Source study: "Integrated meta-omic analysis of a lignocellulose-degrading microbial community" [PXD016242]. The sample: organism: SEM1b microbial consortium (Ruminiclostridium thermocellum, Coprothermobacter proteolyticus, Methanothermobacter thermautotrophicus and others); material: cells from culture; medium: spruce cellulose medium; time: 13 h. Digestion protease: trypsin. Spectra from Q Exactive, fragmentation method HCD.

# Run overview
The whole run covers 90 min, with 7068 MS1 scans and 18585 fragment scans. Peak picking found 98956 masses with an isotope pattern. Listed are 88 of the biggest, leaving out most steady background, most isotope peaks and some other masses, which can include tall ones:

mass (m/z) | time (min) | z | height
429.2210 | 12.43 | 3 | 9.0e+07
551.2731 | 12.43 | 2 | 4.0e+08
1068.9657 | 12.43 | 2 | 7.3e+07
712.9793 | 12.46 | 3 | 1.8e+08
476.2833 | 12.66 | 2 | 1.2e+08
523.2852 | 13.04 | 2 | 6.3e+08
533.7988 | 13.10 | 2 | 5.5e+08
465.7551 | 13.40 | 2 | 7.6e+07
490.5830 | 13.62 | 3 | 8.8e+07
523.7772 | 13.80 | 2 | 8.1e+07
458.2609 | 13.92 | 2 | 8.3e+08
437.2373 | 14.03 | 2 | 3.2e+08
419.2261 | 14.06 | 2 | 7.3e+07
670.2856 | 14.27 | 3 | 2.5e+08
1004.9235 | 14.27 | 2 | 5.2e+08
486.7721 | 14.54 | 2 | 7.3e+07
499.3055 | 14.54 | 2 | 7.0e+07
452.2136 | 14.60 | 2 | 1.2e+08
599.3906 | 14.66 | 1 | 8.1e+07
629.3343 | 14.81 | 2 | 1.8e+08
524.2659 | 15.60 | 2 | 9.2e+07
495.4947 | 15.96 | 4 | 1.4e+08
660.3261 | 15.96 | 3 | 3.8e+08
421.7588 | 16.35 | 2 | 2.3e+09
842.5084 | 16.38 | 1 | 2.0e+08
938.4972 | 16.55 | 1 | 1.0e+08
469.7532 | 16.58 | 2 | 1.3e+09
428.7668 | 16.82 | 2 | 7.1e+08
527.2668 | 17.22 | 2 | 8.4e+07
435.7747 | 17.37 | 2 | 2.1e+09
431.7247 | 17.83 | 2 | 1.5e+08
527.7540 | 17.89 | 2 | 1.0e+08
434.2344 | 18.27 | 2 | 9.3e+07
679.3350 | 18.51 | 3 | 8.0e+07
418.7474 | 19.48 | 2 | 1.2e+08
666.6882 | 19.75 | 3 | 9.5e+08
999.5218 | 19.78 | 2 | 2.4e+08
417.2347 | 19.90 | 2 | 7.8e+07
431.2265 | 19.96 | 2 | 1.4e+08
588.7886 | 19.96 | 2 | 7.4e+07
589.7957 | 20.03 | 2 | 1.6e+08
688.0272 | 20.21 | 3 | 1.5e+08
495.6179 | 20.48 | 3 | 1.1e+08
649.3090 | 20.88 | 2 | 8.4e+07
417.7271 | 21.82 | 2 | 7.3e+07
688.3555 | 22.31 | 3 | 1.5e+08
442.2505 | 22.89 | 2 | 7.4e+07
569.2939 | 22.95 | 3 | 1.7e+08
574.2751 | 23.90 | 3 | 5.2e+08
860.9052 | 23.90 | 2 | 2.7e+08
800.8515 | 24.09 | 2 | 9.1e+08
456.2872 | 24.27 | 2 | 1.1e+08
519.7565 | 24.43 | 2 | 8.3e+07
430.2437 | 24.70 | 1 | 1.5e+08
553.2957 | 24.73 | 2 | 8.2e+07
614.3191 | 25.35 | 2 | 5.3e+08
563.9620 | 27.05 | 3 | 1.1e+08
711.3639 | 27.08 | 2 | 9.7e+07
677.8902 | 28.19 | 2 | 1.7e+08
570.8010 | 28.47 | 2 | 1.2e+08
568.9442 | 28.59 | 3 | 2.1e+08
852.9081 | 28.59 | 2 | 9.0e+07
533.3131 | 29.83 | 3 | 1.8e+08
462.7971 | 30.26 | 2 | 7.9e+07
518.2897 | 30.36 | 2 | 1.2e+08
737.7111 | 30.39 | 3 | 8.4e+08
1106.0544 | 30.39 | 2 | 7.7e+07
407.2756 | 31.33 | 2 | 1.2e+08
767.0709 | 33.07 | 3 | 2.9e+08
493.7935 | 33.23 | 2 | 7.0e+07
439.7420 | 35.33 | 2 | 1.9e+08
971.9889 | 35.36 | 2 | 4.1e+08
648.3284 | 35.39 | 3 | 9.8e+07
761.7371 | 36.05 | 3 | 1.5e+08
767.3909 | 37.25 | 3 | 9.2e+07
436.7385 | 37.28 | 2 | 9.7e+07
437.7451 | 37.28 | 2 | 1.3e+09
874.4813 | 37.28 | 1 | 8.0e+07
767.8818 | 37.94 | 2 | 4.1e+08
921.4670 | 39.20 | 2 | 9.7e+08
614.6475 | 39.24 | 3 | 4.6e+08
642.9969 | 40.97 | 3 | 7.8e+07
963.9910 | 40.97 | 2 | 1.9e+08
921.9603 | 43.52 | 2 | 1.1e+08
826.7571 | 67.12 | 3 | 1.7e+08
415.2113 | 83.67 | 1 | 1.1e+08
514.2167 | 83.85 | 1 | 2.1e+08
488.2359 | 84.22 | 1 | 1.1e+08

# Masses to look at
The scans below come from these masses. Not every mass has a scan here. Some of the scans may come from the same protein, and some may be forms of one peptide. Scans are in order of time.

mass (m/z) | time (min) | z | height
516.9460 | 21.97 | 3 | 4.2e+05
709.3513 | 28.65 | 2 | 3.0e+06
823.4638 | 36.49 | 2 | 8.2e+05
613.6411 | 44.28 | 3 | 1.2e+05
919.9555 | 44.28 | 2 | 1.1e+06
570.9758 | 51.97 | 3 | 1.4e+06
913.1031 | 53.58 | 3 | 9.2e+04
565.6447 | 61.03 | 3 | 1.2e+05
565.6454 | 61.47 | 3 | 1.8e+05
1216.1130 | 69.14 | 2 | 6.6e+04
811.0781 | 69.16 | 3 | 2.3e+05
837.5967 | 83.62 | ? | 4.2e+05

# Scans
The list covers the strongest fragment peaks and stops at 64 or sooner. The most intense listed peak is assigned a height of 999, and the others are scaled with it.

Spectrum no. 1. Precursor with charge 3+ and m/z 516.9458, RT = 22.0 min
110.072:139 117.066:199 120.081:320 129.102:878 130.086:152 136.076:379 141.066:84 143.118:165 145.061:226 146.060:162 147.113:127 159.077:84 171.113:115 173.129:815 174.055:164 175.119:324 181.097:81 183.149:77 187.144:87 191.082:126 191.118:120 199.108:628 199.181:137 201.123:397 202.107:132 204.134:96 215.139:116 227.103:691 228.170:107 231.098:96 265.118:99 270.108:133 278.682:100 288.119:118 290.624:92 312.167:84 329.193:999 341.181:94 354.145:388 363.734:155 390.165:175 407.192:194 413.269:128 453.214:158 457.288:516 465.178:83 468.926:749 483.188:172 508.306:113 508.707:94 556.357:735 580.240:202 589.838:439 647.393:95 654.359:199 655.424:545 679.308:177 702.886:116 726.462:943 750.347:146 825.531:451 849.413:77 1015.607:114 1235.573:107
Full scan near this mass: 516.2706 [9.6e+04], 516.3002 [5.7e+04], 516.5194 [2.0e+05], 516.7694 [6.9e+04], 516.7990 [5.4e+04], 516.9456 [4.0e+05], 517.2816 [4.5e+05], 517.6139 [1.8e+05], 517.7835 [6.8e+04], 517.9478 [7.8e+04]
Ions assigned: nothing assigned
Rank 1: no peptide assigned

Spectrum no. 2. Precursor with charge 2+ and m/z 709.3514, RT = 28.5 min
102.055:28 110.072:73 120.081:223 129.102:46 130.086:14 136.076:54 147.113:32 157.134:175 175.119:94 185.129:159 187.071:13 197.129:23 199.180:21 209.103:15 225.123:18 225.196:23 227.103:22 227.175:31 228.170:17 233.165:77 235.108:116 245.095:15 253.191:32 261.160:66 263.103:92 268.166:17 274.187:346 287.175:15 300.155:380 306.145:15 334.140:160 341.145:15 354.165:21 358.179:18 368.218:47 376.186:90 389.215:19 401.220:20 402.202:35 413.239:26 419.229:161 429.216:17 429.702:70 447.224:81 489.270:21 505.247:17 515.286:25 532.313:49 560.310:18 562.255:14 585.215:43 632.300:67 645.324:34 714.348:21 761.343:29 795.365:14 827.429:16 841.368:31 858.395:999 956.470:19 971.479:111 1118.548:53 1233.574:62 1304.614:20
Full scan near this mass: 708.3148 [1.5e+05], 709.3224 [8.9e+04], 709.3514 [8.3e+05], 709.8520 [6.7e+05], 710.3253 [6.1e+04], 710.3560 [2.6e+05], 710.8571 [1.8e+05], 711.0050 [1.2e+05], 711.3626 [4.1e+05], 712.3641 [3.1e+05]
Ions assigned: 175.119: y1 +R, 274.187: y2 +V, 389.215: y3 +D, 632.300: y5 +NE, 761.343: y6 +E, 858.395: y7 +P, 429.702: y7²⁺, 971.479: y8 +L, 1118.548: y9 +F, 1233.574: y10 +D, 1304.614: y11 +A, 185.129: b2 +LA, 300.155: b3 +D, 447.224: b4 +F, 560.310: b5 +L, 841.368: y7-NH3, 429.216: b4-H2O, 157.134: a2, 419.229: a4, 532.313: a5, 187.071: internal-AD, 227.103: internal-PE, 233.165: internal-FL-CO, 235.108: internal-DF-CO, 261.160: internal-FL, 263.103: internal-DF, 334.140: internal-ADF, 341.145: internal-PEN, 376.186: internal-DFL, 585.215: internal-PENED, 102.055: imm. E, 120.081: imm. F
Rank 1: LADFLPENEDVR, 99%

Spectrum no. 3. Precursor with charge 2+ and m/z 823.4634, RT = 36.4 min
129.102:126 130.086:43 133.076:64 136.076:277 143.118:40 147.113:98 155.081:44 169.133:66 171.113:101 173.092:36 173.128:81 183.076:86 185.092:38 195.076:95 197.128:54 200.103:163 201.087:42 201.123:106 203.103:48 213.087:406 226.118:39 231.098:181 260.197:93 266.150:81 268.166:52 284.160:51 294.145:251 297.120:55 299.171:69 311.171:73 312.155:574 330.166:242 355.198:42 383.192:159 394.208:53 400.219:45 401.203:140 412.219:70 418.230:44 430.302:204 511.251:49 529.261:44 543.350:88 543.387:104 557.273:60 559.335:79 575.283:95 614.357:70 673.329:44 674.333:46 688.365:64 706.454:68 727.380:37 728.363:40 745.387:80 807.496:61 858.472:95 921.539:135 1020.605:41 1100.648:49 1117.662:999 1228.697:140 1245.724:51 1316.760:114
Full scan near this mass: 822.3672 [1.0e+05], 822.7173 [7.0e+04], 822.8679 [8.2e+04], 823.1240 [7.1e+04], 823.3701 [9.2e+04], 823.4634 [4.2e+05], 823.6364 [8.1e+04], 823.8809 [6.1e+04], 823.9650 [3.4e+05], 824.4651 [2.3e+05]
Ions assigned: 147.113: y1 +K, 260.197: y2 +L, 430.302: y4 +GI, 543.387: y5 +I, 706.454: y6 +Y, 807.496: y7 +T, 921.539: y8 +N, 1020.605: y9 +V, 1117.662: y10 +P, 559.335: y10²⁺, 1245.724: y11 +Q, 1316.760: y12 +A, 231.098: b2 +ET, 330.166: b3 +V, 401.203: b4 +A, 529.261: b5 +Q, 129.102: y1-H2O, 130.086: y1-NH3, 1228.697: y11-NH3, 614.357: y11-H2O²⁺, 213.087: b2-H2O, 312.155: b3-H2O, 383.192: b4-H2O, 511.251: b5-H2O, 203.103: a2, 143.118: internal-VA-CO, 169.133: internal-PV-CO, 171.113: internal-VA, 173.128: internal-TV-CO, 197.128: internal-PV, 200.103: internal-AQ, 201.123: internal-TV, 226.118: internal-QP, 299.171: internal-VAQ, 311.171: internal-PVN, 400.219: internal-TVAQ, 412.219: internal-PVNT, 575.283: internal-PVNTY, 688.365: internal-PVNTYI, 136.076: imm. Y
Rank 1: ETVAQPVNTYIGILK, 99%

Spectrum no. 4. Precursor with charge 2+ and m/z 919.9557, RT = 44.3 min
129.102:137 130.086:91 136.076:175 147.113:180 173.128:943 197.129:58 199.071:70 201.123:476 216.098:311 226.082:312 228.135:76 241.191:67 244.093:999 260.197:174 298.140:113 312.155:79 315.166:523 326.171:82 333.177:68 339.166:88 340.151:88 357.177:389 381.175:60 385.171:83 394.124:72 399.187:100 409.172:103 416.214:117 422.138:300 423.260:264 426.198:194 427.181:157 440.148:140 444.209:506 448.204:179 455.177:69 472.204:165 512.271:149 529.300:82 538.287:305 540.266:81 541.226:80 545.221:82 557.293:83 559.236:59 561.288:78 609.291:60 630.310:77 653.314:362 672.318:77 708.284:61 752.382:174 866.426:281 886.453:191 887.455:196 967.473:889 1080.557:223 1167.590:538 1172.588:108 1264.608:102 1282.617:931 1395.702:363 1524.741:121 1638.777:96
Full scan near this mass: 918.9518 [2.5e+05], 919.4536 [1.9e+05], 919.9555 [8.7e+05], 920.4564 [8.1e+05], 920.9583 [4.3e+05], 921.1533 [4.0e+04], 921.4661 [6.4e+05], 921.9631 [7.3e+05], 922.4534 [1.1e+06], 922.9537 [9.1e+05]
Ions assigned: 147.113: y1 +K, 260.197: y2 +L, 423.260: y3 +Y, 538.287: y4 +D, 653.314: y5 +D, 752.382: y6 +V, 866.426: y7 +N, 967.473: y8 +T, 1080.557: y9 +I, 1167.590: y10 +S, 1282.617: y11 +D, 1395.702: y12 +L, 1524.741: y13 +E, 1638.777: y14 +N, 201.123: b2 +SI, 315.166: b3 +N, 444.209: b4 +E, 557.293: b5 +L, 672.318: b6 +D, 129.102: y1-H2O, 130.086: y1-NH3, 1264.608: y11-H2O, 298.140: b3-NH3, 426.198: b4-H2O, 427.181: b4-NH3, 540.266: b5-NH3, 173.128: a2, 416.214: a4, 529.300: a5, 216.098: internal-TN, 226.082: internal-NE-H2O, 228.135: internal-IN, 244.093: internal-NE, 339.166: internal-INE-H2O, 357.177: internal-INE, 394.124: internal-DDY, 472.204: internal-NELD, 136.076: imm. Y
Rank 1: SINELDSITNVDDYLK, 99%

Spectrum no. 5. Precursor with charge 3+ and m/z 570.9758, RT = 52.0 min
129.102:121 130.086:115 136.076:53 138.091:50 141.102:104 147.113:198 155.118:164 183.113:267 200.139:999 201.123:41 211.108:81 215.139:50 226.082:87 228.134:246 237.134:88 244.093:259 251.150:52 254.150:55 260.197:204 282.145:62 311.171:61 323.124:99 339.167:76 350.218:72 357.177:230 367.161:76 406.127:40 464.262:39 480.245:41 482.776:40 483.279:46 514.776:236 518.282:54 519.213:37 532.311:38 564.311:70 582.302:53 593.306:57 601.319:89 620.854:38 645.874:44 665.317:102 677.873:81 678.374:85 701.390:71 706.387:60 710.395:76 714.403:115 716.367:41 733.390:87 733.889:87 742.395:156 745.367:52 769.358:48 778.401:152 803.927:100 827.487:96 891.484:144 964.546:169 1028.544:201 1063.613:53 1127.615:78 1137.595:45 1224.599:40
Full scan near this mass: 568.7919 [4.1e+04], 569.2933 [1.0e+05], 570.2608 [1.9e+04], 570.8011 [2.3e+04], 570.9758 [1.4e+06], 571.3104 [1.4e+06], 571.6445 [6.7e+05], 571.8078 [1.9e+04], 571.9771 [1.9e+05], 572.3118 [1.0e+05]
Ions assigned: 147.113: y1 +K, 260.197: y2 +I, 518.282: y4 +EE, 665.317: y5 +M[Oxidation], 778.401: y6 +I, 891.484: y7 +L, 1028.544: y8 +H, 514.776: y8²⁺, 1127.615: y9 +V, 564.311: y9²⁺, 620.854: y10²⁺ +I, 677.873: y11²⁺ +N, 742.395: y12²⁺ +E, 228.134: b2 +NL, 357.177: b3 +E, 129.102: y1-H2O, 130.086: y1-NH3, 601.319: y5-CH4SO, 714.403: y6-CH4SO, 827.487: y7-CH4SO, 964.546: y8-CH4SO, 482.776: y8-CH4SO²⁺, 1063.613: y9-CH4SO, 532.311: y9-CH4SO²⁺, 645.874: y11-CH4SO²⁺, 710.395: y12-CH4SO²⁺, 733.390: y12-H2O²⁺, 211.108: b2-NH3, 339.167: b3-H2O, 200.139: a2, 226.082: internal-EN-H2O, 237.134: internal-VH, 244.093: internal-EN, 251.150: internal-HL, 350.218: internal-IVH, 406.127: internal-M[Oxidation]EE, 464.262: internal-NIVH, 519.213: internal-IM[Oxidation]EE, 483.279: y8-CH4SO²⁺ isotope, 678.374: y11²⁺ isotope, 733.889: y12-H2O²⁺ isotope
Rank 1: NLENIVHLIM[Oxidation]EEIK, 99%

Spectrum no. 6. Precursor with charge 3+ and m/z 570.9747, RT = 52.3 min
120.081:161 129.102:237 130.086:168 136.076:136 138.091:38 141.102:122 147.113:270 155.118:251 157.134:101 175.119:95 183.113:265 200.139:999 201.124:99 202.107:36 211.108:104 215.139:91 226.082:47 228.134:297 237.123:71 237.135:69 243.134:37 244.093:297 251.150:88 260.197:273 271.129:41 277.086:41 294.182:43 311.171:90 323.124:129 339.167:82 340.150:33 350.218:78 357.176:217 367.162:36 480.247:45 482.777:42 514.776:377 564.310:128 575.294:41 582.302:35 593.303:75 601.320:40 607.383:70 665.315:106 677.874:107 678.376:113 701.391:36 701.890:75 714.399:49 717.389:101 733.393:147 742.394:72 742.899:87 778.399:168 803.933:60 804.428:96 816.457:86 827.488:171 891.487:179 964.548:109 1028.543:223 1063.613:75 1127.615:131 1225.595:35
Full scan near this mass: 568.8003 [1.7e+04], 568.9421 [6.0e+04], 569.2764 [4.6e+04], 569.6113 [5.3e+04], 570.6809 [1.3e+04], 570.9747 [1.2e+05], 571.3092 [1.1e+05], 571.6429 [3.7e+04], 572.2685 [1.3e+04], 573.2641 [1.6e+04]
Same precursor as scan 5 and at about the same time. Recurring here: scan 5's y6, y7, y8, y8²⁺, y9, y9²⁺, y11²⁺ and y12²⁺.
Ions assigned: 147.113: y1 +K, 260.197: y2 +I, 665.315: y5 +M[Oxidation]EE, 778.399: y6 +I, 891.487: y7 +L, 1028.543: y8 +H, 514.776: y8²⁺, 1127.615: y9 +V, 564.310: y9²⁺, 677.874: y11²⁺ +NI, 742.394: y12²⁺ +E, 228.134: b2 +NL, 357.176: b3 +E, 129.102: y1-H2O, 130.086: y1-NH3, 601.320: y5-CH4SO, 714.399: y6-CH4SO, 827.488: y7-CH4SO, 964.548: y8-CH4SO, 482.777: y8-CH4SO²⁺, 1063.613: y9-CH4SO, 733.393: y12-H2O²⁺, 211.108: b2-NH3, 339.167: b3-H2O, 340.150: b3-NH3, 200.139: a2, 215.139: internal-LE-CO, 226.082: internal-EN-H2O, 237.135: internal-VH, 243.134: internal-LE, 244.093: internal-EN, 251.150: internal-HL, 277.086: internal-M[Oxidation]E, 350.218: internal-IVH, 678.376: y11²⁺ isotope, 742.899: y12²⁺ isotope
Rank 1: NLENIVHLIM[Oxidation]EEIK, 99%

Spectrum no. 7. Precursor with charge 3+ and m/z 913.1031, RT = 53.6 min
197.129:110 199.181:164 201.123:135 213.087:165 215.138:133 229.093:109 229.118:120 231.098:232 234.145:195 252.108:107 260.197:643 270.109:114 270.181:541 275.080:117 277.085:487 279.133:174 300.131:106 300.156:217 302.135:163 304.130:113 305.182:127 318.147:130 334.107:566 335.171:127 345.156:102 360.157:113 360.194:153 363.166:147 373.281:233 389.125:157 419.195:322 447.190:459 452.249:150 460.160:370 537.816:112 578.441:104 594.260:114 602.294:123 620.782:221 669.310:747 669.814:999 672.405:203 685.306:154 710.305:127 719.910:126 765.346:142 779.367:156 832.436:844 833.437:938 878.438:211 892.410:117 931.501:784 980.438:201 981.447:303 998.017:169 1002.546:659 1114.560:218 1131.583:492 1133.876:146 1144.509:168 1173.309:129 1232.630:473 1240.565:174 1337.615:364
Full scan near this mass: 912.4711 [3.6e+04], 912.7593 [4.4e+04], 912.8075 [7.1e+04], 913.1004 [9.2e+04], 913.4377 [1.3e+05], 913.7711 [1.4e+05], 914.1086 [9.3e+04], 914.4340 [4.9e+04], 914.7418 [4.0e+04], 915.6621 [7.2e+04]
Ions assigned: 260.197: y2 +LK, 373.281: y3 +L, 672.405: y6 +NNA, 832.436: y7 +C[Carbamidomethyl], 931.501: y8 +V, 1002.546: y9 +A, 1131.583: y10 +E, 1232.630: y11 +T, 277.085: b2 +M[Oxidation]E, 334.107: b3 +G, 447.190: b4 +L, 594.260: b5 +F, 980.438: b9, 1114.560: y10-NH3, 213.087: b2-CH4SO, 270.109: b3-CH4SO, 419.195: a4, 300.131: internal-NNA, 300.156: internal-EGL, 302.135: internal-TEA, 363.166: internal-TGGF, 389.125: internal-C[Carbamidomethyl]NN, 460.160: internal-C[Carbamidomethyl]NNA
Rank 1: M[Oxidation]EGLFSEGLYTGGFTEAVC[Carbamidomethyl]NNALLK, 99%

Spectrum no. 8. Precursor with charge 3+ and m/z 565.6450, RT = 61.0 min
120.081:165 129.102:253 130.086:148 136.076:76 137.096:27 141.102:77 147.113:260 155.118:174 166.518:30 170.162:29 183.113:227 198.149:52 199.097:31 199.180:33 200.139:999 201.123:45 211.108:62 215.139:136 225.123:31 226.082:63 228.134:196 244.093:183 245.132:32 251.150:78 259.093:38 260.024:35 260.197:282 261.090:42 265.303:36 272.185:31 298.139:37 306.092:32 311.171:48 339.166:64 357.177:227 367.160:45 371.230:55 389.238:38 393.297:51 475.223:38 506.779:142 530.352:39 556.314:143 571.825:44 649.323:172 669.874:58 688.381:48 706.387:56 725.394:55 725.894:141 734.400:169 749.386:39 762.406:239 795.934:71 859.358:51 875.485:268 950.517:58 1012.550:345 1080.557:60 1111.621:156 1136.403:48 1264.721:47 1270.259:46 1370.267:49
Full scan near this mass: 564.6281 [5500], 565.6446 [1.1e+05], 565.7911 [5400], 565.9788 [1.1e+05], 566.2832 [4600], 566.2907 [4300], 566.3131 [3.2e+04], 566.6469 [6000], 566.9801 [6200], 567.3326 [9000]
Against scan 6, the neutral mass is about 15.99 Da lighter. The peaks in common include that scan's b2, b3, y1 and y2. Shifted by that mass, divided by the ion's charge: scan 6's y5 to 649.323, y6 to 762.406, y7 to 875.485, y8 to 1012.550, y8²⁺ to 506.779.
Ions assigned: 147.113: y1 +K, 260.197: y2 +I, 389.238: y3 +E, 649.323: y5 +ME, 762.406: y6 +I, 875.485: y7 +L, 1012.550: y8 +H, 506.779: y8²⁺, 1111.621: y9 +V, 556.314: y9²⁺, 669.874: y11²⁺ +NI, 734.400: y12²⁺ +E, 228.134: b2 +NL, 357.177: b3 +E, 129.102: y1-H2O, 130.086: y1-NH3, 371.230: y3-H2O, 725.394: y12-H2O²⁺, 211.108: b2-NH3, 339.166: b3-H2O, 200.139: a2, 226.082: internal-EN-H2O, 244.093: internal-EN, 245.132: internal-IM, 251.150: internal-HL, 259.093: internal-EE, 261.090: internal-ME
Rank 1: NLENIVHLIMEEIK, 99%

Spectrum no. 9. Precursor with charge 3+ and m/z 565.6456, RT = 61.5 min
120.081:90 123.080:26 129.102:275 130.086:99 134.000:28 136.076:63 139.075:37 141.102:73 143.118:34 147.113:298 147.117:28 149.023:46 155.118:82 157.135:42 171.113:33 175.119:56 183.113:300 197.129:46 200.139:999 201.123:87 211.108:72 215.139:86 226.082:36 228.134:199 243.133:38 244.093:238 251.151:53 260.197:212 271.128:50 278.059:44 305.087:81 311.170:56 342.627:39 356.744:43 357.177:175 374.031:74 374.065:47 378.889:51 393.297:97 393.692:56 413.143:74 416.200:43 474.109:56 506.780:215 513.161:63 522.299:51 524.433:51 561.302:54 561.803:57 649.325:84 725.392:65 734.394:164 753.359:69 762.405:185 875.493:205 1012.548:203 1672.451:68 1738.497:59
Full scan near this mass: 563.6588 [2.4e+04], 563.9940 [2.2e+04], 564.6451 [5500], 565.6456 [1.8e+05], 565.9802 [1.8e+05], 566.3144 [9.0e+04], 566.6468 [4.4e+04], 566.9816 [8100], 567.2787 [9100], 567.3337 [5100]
Same precursor as scan 8 and at about the same time. Shared peaks include scan 8's y1, y2, y5, y6, y7, y8, y8²⁺ and y12²⁺.
Ions assigned: 147.113: y1 +K, 260.197: y2 +I, 649.325: y5 +MEE, 762.405: y6 +I, 875.493: y7 +L, 1012.548: y8 +H, 506.780: y8²⁺, 734.394: y12²⁺, 228.134: b2 +NL, 357.177: b3 +E, 129.102: y1-H2O, 130.086: y1-NH3, 725.392: y12-H2O²⁺, 211.108: b2-NH3, 200.139: a2, 215.139: internal-LE-CO, 226.082: internal-EN-H2O, 243.133: internal-LE, 244.093: internal-EN, 251.151: internal-HL
Rank 1: NLENIVHLIMEEIK, 99%

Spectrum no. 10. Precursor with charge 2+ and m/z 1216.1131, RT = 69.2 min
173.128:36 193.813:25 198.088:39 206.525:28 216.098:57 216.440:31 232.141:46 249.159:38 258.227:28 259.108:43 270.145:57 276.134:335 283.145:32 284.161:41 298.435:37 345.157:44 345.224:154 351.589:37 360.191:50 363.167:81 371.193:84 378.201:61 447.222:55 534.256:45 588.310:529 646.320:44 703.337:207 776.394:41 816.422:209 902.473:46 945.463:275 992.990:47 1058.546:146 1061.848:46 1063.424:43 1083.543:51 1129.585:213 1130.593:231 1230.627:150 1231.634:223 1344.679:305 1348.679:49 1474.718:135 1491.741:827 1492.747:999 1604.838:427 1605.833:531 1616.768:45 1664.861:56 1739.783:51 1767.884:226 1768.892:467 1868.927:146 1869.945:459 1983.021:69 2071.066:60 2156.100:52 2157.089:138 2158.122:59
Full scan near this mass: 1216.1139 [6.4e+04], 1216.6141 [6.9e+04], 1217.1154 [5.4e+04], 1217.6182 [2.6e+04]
Ions assigned: 232.141: y2 +GR, 345.224: y3 +L, 588.310: y5 +NE, 703.337: y6 +D, 816.422: y7 +I, 945.463: y8 +E, 1058.546: y9 +L, 1129.585: y10 +A, 1230.627: y11 +T, 1344.679: y12 +N, 1491.741: y13 +F, 1604.838: y14 +I, 1767.884: y15 +Y, 1868.927: y16 +T, 2156.100: y19 +SSL, 276.134: b2 +FQ, 363.167: b3 +S, 1474.718: y13-NH3, 259.108: b2-NH3, 345.157: b3-H2O, 646.320: b6-H2O, 198.088: internal-QS-H2O, 216.098: internal-QS, 360.191: internal-LTY-H2O, 378.201: internal-LTY, 1130.593: y10 isotope, 1231.634: y11 isotope, 1492.747: y13 isotope, 1605.833: y14 isotope, 1768.892: y15 isotope
Rank 1: FQSSLTYIFNTALEIDNELGR, 99%

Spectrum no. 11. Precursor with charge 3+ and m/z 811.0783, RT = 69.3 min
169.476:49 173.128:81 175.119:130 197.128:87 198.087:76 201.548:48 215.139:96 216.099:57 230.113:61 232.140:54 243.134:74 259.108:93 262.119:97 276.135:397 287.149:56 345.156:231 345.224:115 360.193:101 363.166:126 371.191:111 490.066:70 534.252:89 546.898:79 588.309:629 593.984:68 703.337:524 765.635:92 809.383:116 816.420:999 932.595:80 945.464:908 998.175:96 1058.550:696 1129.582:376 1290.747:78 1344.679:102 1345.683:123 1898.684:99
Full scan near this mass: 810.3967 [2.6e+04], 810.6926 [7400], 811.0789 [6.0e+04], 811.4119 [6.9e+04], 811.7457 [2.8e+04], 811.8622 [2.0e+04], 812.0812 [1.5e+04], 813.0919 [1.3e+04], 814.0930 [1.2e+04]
Same neutral mass as scan 10, in a different charge state and at about the same time. Recurring here: scan 10's y3, y5, y6, y7, y8, y9, y10 and y12.
Ions assigned: 175.119: y1 +R, 232.140: y2 +G, 345.224: y3 +L, 588.309: y5 +NE, 703.337: y6 +D, 816.420: y7 +I, 945.464: y8 +E, 1058.550: y9 +L, 1129.582: y10 +A, 1344.679: y12 +NT, 276.135: b2 +FQ, 363.166: b3 +S, 259.108: b2-NH3, 345.156: b3-H2O, 809.383: b7-H2O, 197.128: internal-LT-H2O, 198.087: internal-QS-H2O, 215.139: internal-LT, 216.099: internal-QS, 243.134: internal-LE, 262.119: internal-FN, 1345.683: y12 isotope
Rank 1: FQSSLTYIFNTALEIDNELGR, 99%

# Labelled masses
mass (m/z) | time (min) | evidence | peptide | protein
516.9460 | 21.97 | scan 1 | unknown | -
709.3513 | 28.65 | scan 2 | LADFLPENEDVR | Uncharacterized protein (A3DEA0)
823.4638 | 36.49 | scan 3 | ETVAQPVNTYIGILK | Uncharacterized protein (A3DEA0)
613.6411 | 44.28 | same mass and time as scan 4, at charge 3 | SINELDSITNVDDYLK | Uncharacterized protein (A3DEA0)
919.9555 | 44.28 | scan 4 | SINELDSITNVDDYLK | Uncharacterized protein (A3DEA0)
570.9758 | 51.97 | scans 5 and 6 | NLENIVHLIM[Oxidation]EEIK | Uncharacterized protein (A3DEA0)
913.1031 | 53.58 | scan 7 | M[Oxidation]EGLFSEGLYTGGFTEAVC[Carbamidomethyl]NNALLK | Uncharacterized protein (A3DEA0)
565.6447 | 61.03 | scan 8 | NLENIVHLIMEEIK | Uncharacterized protein (A3DEA0)
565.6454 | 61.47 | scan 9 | NLENIVHLIMEEIK | Uncharacterized protein (A3DEA0)
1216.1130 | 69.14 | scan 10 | FQSSLTYIFNTALEIDNELGR | Uncharacterized protein (A3DEA0)
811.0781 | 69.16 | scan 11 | FQSSLTYIFNTALEIDNELGR | Uncharacterized protein (A3DEA0)
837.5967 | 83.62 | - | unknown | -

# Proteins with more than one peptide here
- Scans 2, 3, 4, 5, 6, 7, 8, 9, 10 and 11: 6 peptides of Uncharacterized protein (Cthe_1047, A3DEA0, Acetivibrio thermocellus). These scans cover residues 1-55, 91-102, 106-120 and 148-168 of its 181 residues.